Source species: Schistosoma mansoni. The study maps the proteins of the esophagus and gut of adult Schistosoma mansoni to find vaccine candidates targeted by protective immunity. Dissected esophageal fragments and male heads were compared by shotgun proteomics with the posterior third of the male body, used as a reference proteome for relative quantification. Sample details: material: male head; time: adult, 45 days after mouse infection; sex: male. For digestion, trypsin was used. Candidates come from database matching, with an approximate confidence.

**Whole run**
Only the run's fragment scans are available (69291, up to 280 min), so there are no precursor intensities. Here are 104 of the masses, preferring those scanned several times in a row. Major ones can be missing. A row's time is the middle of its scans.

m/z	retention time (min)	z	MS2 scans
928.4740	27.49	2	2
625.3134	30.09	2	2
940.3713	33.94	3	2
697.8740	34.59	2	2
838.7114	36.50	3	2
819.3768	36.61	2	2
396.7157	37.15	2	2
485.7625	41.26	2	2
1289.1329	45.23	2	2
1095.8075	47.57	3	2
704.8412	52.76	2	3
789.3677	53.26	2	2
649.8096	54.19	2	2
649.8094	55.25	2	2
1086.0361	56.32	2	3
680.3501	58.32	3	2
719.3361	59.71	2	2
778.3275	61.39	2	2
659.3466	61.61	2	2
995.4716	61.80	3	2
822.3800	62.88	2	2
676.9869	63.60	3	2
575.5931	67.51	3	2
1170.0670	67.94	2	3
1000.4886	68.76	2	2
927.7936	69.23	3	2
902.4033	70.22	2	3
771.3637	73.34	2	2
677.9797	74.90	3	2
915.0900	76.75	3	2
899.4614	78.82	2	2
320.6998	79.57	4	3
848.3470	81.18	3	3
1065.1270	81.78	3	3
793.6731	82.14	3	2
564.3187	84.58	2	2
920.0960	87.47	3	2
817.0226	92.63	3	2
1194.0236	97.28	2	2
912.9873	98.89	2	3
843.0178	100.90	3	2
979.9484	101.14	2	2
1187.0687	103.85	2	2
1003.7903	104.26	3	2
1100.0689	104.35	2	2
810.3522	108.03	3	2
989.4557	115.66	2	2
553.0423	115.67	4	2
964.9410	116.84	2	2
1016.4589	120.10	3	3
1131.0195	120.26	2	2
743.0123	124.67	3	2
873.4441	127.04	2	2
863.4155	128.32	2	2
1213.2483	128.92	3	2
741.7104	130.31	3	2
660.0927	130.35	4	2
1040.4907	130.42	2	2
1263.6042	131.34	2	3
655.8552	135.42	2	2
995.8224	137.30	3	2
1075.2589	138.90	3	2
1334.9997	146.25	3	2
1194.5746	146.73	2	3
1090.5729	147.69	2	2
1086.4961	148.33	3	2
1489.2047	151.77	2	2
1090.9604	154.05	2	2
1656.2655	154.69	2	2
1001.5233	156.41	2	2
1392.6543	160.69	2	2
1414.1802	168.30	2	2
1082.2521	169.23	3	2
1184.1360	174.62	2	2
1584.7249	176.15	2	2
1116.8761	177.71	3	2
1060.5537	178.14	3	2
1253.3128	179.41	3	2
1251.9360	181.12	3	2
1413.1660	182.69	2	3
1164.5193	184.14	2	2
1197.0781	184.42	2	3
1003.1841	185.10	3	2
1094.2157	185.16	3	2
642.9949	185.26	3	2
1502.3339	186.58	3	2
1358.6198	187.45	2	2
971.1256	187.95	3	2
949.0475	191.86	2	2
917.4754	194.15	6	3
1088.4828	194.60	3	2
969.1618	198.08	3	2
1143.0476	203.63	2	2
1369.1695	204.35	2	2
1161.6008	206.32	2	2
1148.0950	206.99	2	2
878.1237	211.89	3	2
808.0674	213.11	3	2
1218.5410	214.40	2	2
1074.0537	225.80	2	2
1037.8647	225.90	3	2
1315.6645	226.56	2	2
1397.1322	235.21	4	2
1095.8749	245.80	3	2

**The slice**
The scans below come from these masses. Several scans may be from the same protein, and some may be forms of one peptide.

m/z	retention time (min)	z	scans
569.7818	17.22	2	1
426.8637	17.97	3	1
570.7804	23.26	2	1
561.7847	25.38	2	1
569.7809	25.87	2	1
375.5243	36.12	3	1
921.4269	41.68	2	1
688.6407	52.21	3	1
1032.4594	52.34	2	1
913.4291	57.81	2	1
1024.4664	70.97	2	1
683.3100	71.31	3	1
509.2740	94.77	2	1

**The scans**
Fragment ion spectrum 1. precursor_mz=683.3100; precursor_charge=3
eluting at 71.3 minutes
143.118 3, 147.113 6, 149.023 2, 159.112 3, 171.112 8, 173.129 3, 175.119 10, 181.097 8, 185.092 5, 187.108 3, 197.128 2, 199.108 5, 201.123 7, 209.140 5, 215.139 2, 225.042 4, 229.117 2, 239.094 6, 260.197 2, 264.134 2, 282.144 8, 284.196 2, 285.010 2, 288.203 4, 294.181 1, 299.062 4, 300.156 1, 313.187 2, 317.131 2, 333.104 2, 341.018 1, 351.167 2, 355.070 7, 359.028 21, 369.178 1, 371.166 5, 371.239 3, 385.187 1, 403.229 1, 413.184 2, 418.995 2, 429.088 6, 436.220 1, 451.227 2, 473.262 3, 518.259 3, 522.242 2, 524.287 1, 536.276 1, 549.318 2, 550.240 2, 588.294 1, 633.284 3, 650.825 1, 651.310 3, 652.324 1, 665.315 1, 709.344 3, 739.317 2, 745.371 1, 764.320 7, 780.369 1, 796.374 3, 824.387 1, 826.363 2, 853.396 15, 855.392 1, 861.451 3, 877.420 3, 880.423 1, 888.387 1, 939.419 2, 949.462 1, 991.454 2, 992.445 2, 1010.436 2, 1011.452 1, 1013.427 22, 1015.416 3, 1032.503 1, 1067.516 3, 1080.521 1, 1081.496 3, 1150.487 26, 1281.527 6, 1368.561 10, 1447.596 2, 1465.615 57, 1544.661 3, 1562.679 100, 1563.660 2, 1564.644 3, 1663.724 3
Sequences that fit:
  VSPTTPPSMHC[Carbamidomethyl]GSC[Carbamidomethyl]GGFIR (99%)
Source protein: Putative pdz and lim domain protein (G4VPH8)
What each peak is:
159.112: a2
171.112: int. PT-CO
175.119: y1
181.097: int. PT-H2O
185.092: int. SP
187.108: b2
199.108: int. PT
264.134: int. PPS-H2O
282.144: int. PPS
288.203: y2
300.156: int. PTT
413.184: int. PPSM
549.318: y5
709.344: y6
796.374: y7
853.396: y8
880.423: b9-H2O
1013.427: y9
1150.487: y10
1281.527: y11
1368.561: y12
1447.596: y13-H2O
1465.615: y13
1544.661: y14-H2O
1663.724: y15

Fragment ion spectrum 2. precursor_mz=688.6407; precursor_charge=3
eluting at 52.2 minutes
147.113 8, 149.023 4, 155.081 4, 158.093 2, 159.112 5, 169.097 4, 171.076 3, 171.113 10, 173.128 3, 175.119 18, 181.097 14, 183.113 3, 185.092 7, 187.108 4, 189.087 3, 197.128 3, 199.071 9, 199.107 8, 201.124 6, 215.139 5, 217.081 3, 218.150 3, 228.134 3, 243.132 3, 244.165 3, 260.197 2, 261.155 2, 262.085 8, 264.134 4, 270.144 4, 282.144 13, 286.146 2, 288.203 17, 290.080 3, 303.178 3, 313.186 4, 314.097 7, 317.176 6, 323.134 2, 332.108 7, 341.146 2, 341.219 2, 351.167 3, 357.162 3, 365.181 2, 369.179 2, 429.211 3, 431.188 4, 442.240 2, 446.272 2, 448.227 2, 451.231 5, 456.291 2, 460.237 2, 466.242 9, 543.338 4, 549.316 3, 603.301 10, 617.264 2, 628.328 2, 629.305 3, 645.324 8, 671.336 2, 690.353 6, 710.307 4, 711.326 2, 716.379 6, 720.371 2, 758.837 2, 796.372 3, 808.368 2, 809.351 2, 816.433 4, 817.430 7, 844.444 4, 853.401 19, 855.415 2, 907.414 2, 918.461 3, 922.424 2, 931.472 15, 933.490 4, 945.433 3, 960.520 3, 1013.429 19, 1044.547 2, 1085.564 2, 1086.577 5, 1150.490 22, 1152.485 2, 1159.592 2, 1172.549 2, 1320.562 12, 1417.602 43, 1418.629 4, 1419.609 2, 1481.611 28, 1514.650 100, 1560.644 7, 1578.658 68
Compared with scan 1, this peptide measures about 15.99 Da heavier. Recurring here: scan 1's b2, y1, y2, y5, y7, y8, y9 and y10. Shifted by that mass: that scan's y13 to 1481.611.
Sequences that fit:
  VSPTTPPSM[Oxidation]HC[Carbamidomethyl]GSC[Carbamidomethyl]GGFIR (99%)
Source protein: Putative pdz and lim domain protein (G4VPH8)
What each peak is:
158.093: y1-NH3
159.112: a2
169.097: b2-H2O
175.119: y1
187.108: b2
264.134: int. PPS-H2O
282.144: int. PPS
288.203: y2
549.316: y5
796.372: y7
853.401: y8
1013.429: y9
1150.490: y10
1320.562: y12-CH4SO
1417.602: y13-CH4SO
1481.611: y13
1560.644: y14-H2O
1578.658: y14

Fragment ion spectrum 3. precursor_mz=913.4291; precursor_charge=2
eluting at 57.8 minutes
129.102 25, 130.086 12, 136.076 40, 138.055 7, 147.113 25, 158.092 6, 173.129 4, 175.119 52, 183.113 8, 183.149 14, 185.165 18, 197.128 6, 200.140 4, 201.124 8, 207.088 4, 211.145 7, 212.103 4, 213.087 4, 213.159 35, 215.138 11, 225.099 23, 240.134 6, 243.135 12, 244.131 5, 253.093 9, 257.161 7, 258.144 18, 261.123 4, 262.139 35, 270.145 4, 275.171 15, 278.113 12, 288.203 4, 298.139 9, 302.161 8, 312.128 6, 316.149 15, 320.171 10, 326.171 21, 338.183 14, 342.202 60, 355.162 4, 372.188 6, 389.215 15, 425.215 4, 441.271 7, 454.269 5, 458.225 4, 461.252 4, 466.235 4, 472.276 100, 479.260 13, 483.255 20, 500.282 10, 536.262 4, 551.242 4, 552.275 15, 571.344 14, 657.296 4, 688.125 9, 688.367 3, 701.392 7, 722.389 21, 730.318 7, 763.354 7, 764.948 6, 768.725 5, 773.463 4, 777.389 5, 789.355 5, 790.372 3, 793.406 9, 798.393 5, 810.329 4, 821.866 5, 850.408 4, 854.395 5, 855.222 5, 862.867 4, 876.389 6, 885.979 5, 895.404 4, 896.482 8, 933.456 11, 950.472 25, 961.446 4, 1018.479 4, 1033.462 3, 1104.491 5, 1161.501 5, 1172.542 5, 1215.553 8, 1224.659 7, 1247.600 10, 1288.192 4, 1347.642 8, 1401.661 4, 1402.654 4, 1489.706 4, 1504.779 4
Sequences that fit:
  ISHSSYNSPMGLYNQK (99%)
Source protein: Putative pdz and lim domain protein (G4VPH8)
What each peak is:
129.102: y1-H2O
130.086: y1-NH3
136.076: imm Y
147.113: y1
173.129: a2
183.113: b2-H2O
201.124: b2
257.161: y2-H2O
258.144: y2-NH3
275.171: y2
312.128: int. SHS
320.171: b3-H2O
338.183: b3
372.188: y3-NH3
389.215: y3
425.215: b4
552.275: y4
657.296: b6-H2O
722.389: y6
789.355: b7
876.389: b8
933.456: y8-NH3
950.472: y8
1104.491: b10
1161.501: b11
1401.661: y12
1402.654: y12+i

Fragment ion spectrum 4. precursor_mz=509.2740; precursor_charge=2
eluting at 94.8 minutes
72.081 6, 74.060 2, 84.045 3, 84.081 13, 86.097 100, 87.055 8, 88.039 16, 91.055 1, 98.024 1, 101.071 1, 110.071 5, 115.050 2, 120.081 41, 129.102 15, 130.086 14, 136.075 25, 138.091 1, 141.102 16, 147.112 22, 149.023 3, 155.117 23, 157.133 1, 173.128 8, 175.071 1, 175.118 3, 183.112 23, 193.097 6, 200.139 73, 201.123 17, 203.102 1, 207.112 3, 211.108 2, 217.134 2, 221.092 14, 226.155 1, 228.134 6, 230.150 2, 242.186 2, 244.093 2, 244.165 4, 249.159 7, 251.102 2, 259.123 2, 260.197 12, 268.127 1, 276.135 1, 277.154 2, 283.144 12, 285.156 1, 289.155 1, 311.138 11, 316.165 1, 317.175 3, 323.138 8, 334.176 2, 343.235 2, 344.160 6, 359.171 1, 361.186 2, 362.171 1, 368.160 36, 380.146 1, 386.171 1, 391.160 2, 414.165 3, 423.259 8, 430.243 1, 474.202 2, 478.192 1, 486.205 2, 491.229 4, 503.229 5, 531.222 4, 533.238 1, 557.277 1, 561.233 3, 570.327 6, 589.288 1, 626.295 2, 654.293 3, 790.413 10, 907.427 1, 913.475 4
Sequences that fit:
  NIGYFYIK (99%)
Source protein: Putative pdz and lim domain protein (G4VPH8)
What each peak is:
84.081: imm K-NH3
86.097: imm L/I
87.055: a1
120.081: imm F
129.102: y1-H2O
130.086: y1-NH3
136.075: imm Y
147.112: y1
193.097: int. GY-CO
200.139: a2
211.108: b2-NH3
221.092: int. GY
228.134: b2
242.186: y2-H2O
260.197: y2
268.127: b3-NH3
277.154: y4-NH3^2
283.144: int. YF-CO
285.156: b3
311.138: int. YF
334.176: int. IGY
368.160: int. GYF
423.259: y3
474.202: int. YFY
531.222: int. GYFY
570.327: y4
790.413: y6

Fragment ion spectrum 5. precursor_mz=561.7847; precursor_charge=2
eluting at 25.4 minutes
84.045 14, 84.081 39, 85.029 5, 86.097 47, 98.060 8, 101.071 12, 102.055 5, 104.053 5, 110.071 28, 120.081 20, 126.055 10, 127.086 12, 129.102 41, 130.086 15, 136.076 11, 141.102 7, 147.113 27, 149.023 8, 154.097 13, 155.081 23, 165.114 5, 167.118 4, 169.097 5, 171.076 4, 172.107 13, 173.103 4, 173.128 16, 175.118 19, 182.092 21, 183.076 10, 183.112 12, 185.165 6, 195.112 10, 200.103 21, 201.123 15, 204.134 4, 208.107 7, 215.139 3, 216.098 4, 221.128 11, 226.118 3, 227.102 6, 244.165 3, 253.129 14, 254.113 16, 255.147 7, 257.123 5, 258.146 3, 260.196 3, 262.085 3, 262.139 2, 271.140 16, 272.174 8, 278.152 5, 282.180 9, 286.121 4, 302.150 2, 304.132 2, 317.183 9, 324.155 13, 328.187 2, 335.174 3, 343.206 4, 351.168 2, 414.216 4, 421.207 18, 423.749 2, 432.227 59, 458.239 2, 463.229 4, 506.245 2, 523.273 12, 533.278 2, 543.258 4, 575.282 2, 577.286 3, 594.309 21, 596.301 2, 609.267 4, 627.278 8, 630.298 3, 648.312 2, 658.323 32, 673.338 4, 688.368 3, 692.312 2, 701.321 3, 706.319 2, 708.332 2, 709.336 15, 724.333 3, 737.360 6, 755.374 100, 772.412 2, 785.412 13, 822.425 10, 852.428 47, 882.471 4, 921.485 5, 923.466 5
Sequences that fit:
  QAAPPPEPGMK (99%)
Source protein: Putative pdz and lim domain protein (G4VPH8)
What each peak is:
84.045: imm E-H2O
84.081: imm K-NH3
101.071: a1
102.055: imm E
104.053: imm M
129.102: y1-H2O
130.086: y1-NH3
147.113: y1
172.107: a2
182.092: b2-H2O
183.076: b2-NH3
200.103: b2
253.129: b3-H2O
254.113: b3-NH3
271.140: b3
278.152: y2
286.121: int. PGM
324.155: int. PPE
335.174: y3
351.168: b4-NH3
414.216: y4-H2O
421.207: int. PPPE
432.227: y4
543.258: y5-H2O
575.282: int. PPPEPG
609.267: int. PPEPGM
658.323: y6
737.360: y7-H2O
755.374: y7
852.428: y8
923.466: y9

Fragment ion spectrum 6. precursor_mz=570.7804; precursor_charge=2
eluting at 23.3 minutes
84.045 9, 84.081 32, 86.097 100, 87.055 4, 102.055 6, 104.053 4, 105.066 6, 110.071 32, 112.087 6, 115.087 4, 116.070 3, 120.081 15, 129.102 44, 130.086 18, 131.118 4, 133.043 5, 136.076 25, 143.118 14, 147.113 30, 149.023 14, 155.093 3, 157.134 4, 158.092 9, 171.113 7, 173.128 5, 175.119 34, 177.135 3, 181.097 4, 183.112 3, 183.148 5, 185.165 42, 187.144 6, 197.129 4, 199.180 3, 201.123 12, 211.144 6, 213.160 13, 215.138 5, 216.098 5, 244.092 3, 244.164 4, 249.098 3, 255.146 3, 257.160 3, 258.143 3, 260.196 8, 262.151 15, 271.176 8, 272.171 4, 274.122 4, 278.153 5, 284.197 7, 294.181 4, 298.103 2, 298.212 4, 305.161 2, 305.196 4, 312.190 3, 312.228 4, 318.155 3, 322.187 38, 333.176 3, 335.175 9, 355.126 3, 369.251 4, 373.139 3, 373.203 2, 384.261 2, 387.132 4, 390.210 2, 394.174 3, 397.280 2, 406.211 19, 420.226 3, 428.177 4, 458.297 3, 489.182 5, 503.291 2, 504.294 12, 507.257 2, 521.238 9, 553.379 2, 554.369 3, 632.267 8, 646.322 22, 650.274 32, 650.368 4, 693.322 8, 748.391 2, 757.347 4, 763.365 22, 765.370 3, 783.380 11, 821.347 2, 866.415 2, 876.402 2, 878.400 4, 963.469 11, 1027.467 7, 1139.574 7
Sequences that fit:
  IPM[Oxidation]HPEC[Carbamidomethyl]LK (99%)
Source protein: Putative pdz and lim domain protein (G4VPH8)
What each peak is:
84.045: imm E-H2O
84.081: imm K-NH3
86.097: imm L/I
102.055: imm E
104.053: imm M
110.071: imm H
129.102: y1-H2O
130.086: y1-NH3
133.043: imm C(cam)
147.113: y1
183.148: a2
211.144: b2
260.196: y2
294.181: b3-CH4SO
387.132: int. PEC[Carbamidomethyl]
420.226: y3
646.322: y5
765.370: y6-H2O
783.380: y6
866.415: y7-CH4SO
963.469: y8-CH4SO
1027.467: y8

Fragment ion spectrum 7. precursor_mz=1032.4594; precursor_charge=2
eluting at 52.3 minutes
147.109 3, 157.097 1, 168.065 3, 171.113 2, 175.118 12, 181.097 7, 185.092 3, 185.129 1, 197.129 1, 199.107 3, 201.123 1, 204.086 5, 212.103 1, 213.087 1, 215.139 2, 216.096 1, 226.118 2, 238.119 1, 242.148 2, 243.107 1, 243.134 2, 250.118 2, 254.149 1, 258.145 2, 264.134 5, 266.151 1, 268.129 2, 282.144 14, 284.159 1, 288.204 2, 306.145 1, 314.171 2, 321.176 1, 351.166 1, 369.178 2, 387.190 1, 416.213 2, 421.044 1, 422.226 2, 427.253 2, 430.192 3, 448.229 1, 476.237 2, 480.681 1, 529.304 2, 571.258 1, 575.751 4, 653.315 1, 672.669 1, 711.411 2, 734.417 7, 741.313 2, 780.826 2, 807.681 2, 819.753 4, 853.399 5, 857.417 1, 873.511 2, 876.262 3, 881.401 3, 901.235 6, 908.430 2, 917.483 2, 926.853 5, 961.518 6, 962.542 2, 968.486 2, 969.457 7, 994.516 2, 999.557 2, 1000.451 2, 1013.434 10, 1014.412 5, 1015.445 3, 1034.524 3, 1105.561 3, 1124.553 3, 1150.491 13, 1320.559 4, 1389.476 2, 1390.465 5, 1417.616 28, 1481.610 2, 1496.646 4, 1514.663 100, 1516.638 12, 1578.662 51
The same neutral mass as scan 2, at another charge and at about the same time. Shared peaks include that scan's y1, y2, y8, y9, y10, y13 and y14.
Sequences that fit:
  VSPTTPPSM[Oxidation]HC[Carbamidomethyl]GSC[Carbamidomethyl]GGFIR (90%)
Source protein: Putative pdz and lim domain protein (G4VPH8)
What each peak is:
175.118: y1
264.134: int. PPS-H2O
266.151: b3-H2O
282.144: int. PPS
284.159: b3
288.204: y2
387.190: int. SPTT
575.751: y10^2
741.313: y13^2
780.826: y14-H2O^2
853.399: y8
1013.434: y9
1150.491: y10
1320.559: y12-CH4SO
1417.616: y13-CH4SO
1481.610: y13
1514.663: y14-CH4SO
1578.662: y14

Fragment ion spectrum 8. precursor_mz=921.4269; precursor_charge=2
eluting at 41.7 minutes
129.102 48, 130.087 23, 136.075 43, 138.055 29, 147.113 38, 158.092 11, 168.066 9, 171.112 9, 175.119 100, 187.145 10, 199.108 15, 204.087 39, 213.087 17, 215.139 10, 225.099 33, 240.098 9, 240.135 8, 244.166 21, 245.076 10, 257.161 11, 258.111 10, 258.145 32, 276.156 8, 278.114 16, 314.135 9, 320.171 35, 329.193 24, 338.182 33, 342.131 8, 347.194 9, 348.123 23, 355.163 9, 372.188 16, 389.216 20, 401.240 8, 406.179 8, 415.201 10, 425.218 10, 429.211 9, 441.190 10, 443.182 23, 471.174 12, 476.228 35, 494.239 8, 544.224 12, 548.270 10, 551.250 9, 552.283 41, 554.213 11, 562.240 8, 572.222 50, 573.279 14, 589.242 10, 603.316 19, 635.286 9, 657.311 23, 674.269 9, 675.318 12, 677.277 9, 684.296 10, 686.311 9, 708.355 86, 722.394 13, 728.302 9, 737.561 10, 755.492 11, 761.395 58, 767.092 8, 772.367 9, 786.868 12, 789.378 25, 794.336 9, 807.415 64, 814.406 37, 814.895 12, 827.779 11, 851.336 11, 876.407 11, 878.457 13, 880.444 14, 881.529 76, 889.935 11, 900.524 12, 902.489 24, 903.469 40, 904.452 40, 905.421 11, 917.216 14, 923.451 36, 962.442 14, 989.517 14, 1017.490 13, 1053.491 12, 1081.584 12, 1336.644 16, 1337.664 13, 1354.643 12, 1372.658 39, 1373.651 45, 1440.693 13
Relative to scan 3, the neutral mass is about 16.00 Da heavier. Recurring here: that scan's b3, b4, y1, y3, y4 and y6.
Sequences that fit:
  ISHSSYNSPM[Oxidation]GLYNQK (99%)
Source protein: Putative pdz and lim domain protein (G4VPH8)
What each peak is:
129.102: y1-H2O
130.087: y1-NH3
136.075: imm Y
147.113: y1
257.161: y2-H2O
258.145: y2-NH3
320.171: b3-H2O
338.182: b3
372.188: y3-NH3
389.216: y3
425.218: b4
494.239: b5-H2O
552.283: y4
589.242: b11^2
657.311: b6-H2O
675.318: b6
722.394: y6
1053.491: y9

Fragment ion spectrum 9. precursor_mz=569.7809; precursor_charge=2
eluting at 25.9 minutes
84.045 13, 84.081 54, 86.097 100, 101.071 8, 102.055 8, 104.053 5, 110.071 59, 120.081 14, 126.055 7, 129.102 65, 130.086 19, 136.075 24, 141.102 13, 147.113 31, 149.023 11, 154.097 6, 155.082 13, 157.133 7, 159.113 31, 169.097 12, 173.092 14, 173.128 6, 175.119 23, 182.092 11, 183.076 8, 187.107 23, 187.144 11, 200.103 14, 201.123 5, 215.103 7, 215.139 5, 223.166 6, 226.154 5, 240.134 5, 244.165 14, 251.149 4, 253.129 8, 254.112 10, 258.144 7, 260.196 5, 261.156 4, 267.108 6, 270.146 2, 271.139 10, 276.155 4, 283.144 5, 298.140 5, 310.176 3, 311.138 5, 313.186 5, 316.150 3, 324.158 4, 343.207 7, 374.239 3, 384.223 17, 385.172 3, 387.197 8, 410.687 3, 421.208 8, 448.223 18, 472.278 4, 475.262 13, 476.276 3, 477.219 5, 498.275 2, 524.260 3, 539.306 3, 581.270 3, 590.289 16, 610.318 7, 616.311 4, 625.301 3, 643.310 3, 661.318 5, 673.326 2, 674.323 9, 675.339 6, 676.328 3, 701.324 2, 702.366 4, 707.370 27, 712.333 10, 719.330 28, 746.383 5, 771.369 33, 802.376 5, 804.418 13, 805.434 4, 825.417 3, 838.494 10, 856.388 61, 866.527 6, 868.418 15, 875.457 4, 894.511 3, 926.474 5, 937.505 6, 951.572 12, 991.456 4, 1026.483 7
Against scan 5, the neutral mass is about 15.99 Da heavier. The peaks in common include that scan's b2, b3 and y1. Shifted by that mass: that scan's y4 to 448.223, y6 to 674.323, y7 to 771.369, y8 to 868.418.
Sequences that fit:
  QAAPPPEPGM[Oxidation]K (99%)
Source protein: Putative pdz and lim domain protein (G4VPH8)
What each peak is:
84.045: imm E-H2O
84.081: imm K-NH3
101.071: a1
102.055: imm E
104.053: imm M
129.102: y1-H2O
130.086: y1-NH3
147.113: y1
182.092: b2-H2O
183.076: b2-NH3
200.103: b2
253.129: b3-H2O
254.112: b3-NH3
271.139: b3
384.223: y4-CH4SO
448.223: y4
610.318: y6-CH4SO
673.326: b7-H2O
674.323: y6
707.370: y7-CH4SO
771.369: y7
868.418: y8
875.457: y9-CH4SO

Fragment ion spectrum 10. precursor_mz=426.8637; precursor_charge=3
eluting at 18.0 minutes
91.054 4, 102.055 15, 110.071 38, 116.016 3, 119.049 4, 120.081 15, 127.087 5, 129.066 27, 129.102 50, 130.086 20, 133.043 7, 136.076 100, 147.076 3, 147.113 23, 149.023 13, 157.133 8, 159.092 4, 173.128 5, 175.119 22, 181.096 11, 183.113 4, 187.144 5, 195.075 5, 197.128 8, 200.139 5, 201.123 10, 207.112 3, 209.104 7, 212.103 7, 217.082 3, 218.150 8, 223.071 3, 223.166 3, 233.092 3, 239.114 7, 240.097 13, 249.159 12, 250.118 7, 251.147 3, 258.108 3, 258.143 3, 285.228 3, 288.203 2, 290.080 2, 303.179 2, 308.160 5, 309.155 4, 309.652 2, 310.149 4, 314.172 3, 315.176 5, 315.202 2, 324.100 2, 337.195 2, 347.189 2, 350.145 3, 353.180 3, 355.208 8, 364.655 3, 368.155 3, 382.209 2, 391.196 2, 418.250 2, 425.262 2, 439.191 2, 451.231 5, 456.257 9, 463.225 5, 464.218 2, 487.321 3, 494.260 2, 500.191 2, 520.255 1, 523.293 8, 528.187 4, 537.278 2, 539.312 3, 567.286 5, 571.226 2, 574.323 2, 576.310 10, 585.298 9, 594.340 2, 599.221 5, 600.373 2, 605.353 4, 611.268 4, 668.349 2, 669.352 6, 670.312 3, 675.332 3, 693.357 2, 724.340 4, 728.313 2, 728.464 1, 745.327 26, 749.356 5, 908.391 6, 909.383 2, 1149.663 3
Sequences that fit:
  EQLYC[Carbamidomethyl]ETHAK (99%)
Source protein: Putative pdz and lim domain protein (G4VPH8)
What each peak is:
102.055: a1
110.071: imm H
129.102: y1-H2O
130.086: y1-NH3
133.043: imm C(cam)
136.076: imm Y
147.113: y1
200.139: y2-H2O
201.123: y2-NH3
209.104: int. HA
218.150: y2
239.114: int. TH
240.097: b2-H2O
258.108: b2
290.080: int. C[Carbamidomethyl]E
310.149: int. THA
324.100: int. YC[Carbamidomethyl]
337.195: y3-H2O
350.145: int. ETH-H2O
353.180: b3-H2O
355.208: y3
364.655: y6-NH3^2
368.155: int. ETH
439.191: int. ETHA
456.257: y4
528.187: int. C[Carbamidomethyl]ETH
567.286: y5-H2O
585.298: y5
745.327: y6
908.391: y7

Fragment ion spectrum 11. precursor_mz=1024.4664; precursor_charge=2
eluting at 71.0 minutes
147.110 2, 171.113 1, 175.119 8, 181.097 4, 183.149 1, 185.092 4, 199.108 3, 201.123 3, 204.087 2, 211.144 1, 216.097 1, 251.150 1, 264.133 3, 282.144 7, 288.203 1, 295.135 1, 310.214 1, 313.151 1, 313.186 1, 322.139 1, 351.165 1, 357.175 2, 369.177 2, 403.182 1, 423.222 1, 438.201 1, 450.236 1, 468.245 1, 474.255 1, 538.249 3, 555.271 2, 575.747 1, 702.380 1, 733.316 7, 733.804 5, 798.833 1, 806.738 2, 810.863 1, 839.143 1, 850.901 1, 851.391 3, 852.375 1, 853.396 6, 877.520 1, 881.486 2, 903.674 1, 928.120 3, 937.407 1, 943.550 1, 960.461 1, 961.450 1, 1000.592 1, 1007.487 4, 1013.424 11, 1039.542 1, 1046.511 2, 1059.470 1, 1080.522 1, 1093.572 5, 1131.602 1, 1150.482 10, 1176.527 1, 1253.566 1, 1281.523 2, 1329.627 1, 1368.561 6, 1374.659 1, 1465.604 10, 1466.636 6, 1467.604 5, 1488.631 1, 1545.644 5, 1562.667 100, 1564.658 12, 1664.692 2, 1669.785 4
The same neutral mass as scan 1, in a different charge state and at about the same time. Shared peaks include scan 1's y1, y2, y8, y9, y10, y11, y12 and y13.
Sequences that fit:
  VSPTTPPSMHC[Carbamidomethyl]GSC[Carbamidomethyl]GGFIR (90%)
Source protein: Putative pdz and lim domain protein (G4VPH8)
What each peak is:
171.113: int. PT-CO
175.119: y1
181.097: int. PT-H2O
185.092: int. SP
199.108: int. PT
264.133: int. PPS-H2O
282.144: int. PPS
288.203: y2
468.245: b5-H2O
575.747: y10^2
733.316: y13^2
853.396: y8
937.407: b18^2
1013.424: y9
1150.482: y10
1281.523: y11
1368.561: y12
1465.604: y13
1545.644: y14-NH3
1562.667: y14

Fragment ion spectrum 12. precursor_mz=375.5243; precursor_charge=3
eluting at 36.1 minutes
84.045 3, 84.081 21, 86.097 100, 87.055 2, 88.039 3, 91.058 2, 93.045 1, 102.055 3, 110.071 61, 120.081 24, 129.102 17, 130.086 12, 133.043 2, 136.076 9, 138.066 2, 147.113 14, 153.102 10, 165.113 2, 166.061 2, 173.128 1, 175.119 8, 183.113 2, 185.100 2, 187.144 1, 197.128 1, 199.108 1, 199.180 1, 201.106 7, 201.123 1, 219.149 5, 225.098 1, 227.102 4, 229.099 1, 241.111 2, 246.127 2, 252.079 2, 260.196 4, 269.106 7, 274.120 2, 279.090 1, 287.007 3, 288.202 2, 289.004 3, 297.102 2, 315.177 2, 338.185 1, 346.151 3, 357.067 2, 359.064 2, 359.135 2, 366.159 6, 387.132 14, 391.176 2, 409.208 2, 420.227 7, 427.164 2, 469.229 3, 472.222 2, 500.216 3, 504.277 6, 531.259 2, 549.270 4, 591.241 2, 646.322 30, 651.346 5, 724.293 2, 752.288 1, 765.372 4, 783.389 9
Relative to scan 6, the neutral mass is about 16.00 Da lighter. Shared peaks include scan 6's y1, y2, y3 and y5.
Sequences that fit:
  IPMHPEC[Carbamidomethyl]LK (99%)
Source protein: Putative pdz and lim domain protein (G4VPH8)
What each peak is:
84.045: imm E-H2O
84.081: imm K-NH3
86.097: imm L/I
102.055: imm E
110.071: imm H
129.102: y1-H2O
130.086: y1-NH3
133.043: imm C(cam)
147.113: y1
199.108: int. PE-CO
201.106: int. PM-CO
227.102: int. PE
229.099: int. PM
241.111: int. MH-CO
246.127: int. C[Carbamidomethyl]L-CO
260.196: y2
269.106: int. MH
274.120: int. C[Carbamidomethyl]L
366.159: int. PMH
387.132: int. PEC[Carbamidomethyl]
420.227: y3
500.216: int. PEC[Carbamidomethyl]L
531.259: y4-H2O
549.270: y4
646.322: y5
752.288: int. PMHPEC[Carbamidomethyl]
765.372: y6-H2O

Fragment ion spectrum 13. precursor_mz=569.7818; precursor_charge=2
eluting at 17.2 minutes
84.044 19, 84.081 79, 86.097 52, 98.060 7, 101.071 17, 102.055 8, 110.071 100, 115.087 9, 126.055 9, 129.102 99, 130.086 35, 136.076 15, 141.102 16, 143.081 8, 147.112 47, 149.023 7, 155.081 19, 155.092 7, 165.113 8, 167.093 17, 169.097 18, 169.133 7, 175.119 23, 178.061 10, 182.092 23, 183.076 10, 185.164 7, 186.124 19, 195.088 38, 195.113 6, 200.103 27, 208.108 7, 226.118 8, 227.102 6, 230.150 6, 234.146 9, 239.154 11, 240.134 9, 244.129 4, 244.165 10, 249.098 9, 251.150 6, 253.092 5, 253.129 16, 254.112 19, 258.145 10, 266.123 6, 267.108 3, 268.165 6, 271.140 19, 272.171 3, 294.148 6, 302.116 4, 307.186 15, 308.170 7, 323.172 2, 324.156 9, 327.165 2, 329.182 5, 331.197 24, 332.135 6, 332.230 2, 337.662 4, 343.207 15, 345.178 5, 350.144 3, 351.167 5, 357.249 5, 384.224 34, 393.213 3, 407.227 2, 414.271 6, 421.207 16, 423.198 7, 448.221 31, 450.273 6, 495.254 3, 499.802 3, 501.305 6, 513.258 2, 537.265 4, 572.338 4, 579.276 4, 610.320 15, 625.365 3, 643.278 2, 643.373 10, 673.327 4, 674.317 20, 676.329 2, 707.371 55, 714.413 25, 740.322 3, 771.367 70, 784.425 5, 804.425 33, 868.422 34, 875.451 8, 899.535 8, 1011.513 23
The same precursor as scan 9, but 9 min earlier. The peaks in common include that scan's b2, b3, y1, y4, y6, y7 and y8.
Sequences that fit:
  QAAPPPEPGM[Oxidation]K (99%)
Source protein: Putative pdz and lim domain protein (G4VPH8)
What each peak is:
84.044: imm E-H2O
84.081: imm K-NH3
101.071: a1
102.055: imm E
129.102: y1-H2O
130.086: y1-NH3
147.112: y1
182.092: b2-H2O
183.076: b2-NH3
200.103: b2
230.150: y2-CH4SO
240.134: int. AAP
253.129: b3-H2O
254.112: b3-NH3
271.140: b3
294.148: y2
302.116: int. PGM[Oxidation]
324.156: int. PPE
337.662: y6^2
351.167: y3
384.224: y4-CH4SO
421.207: int. PPPE
448.221: y4
610.320: y6-CH4SO
673.327: b7-H2O
674.317: y6
707.371: y7-CH4SO
771.367: y7
804.425: y8-CH4SO
868.422: y8

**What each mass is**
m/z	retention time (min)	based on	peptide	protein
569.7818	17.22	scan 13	QAAPPPEPGM[Oxidation]K	Putative pdz and lim domain protein (G4VPH8)
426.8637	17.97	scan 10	EQLYC[Carbamidomethyl]ETHAK	Putative pdz and lim domain protein (G4VPH8)
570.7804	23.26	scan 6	IPM[Oxidation]HPEC[Carbamidomethyl]LK	Putative pdz and lim domain protein (G4VPH8)
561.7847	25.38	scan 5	QAAPPPEPGMK	Putative pdz and lim domain protein (G4VPH8)
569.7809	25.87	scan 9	QAAPPPEPGM[Oxidation]K	Putative pdz and lim domain protein (G4VPH8)
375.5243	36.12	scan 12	IPMHPEC[Carbamidomethyl]LK	Putative pdz and lim domain protein (G4VPH8)
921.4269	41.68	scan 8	ISHSSYNSPM[Oxidation]GLYNQK	Putative pdz and lim domain protein (G4VPH8)
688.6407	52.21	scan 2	VSPTTPPSM[Oxidation]HC[Carbamidomethyl]GSC[Carbamidomethyl]GGFIR	Putative pdz and lim domain protein (G4VPH8)
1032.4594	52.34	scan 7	VSPTTPPSM[Oxidation]HC[Carbamidomethyl]GSC[Carbamidomethyl]GGFIR	Putative pdz and lim domain protein (G4VPH8)
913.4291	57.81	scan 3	ISHSSYNSPMGLYNQK	Putative pdz and lim domain protein (G4VPH8)
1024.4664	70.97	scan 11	VSPTTPPSMHC[Carbamidomethyl]GSC[Carbamidomethyl]GGFIR	Putative pdz and lim domain protein (G4VPH8)
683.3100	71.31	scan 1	VSPTTPPSMHC[Carbamidomethyl]GSC[Carbamidomethyl]GGFIR	Putative pdz and lim domain protein (G4VPH8)
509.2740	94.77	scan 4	NIGYFYIK	Putative pdz and lim domain protein (G4VPH8)

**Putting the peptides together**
- Scans 1, 2, 3, 4, 5, 6, 7, 8, 9, 10, 11, 12 and 13: 6 peptides of Putative pdz and lim domain protein (G4VPH8). These scans cover residues 201-216, 241-259, 269-277 and 287-315 of its 321 residues.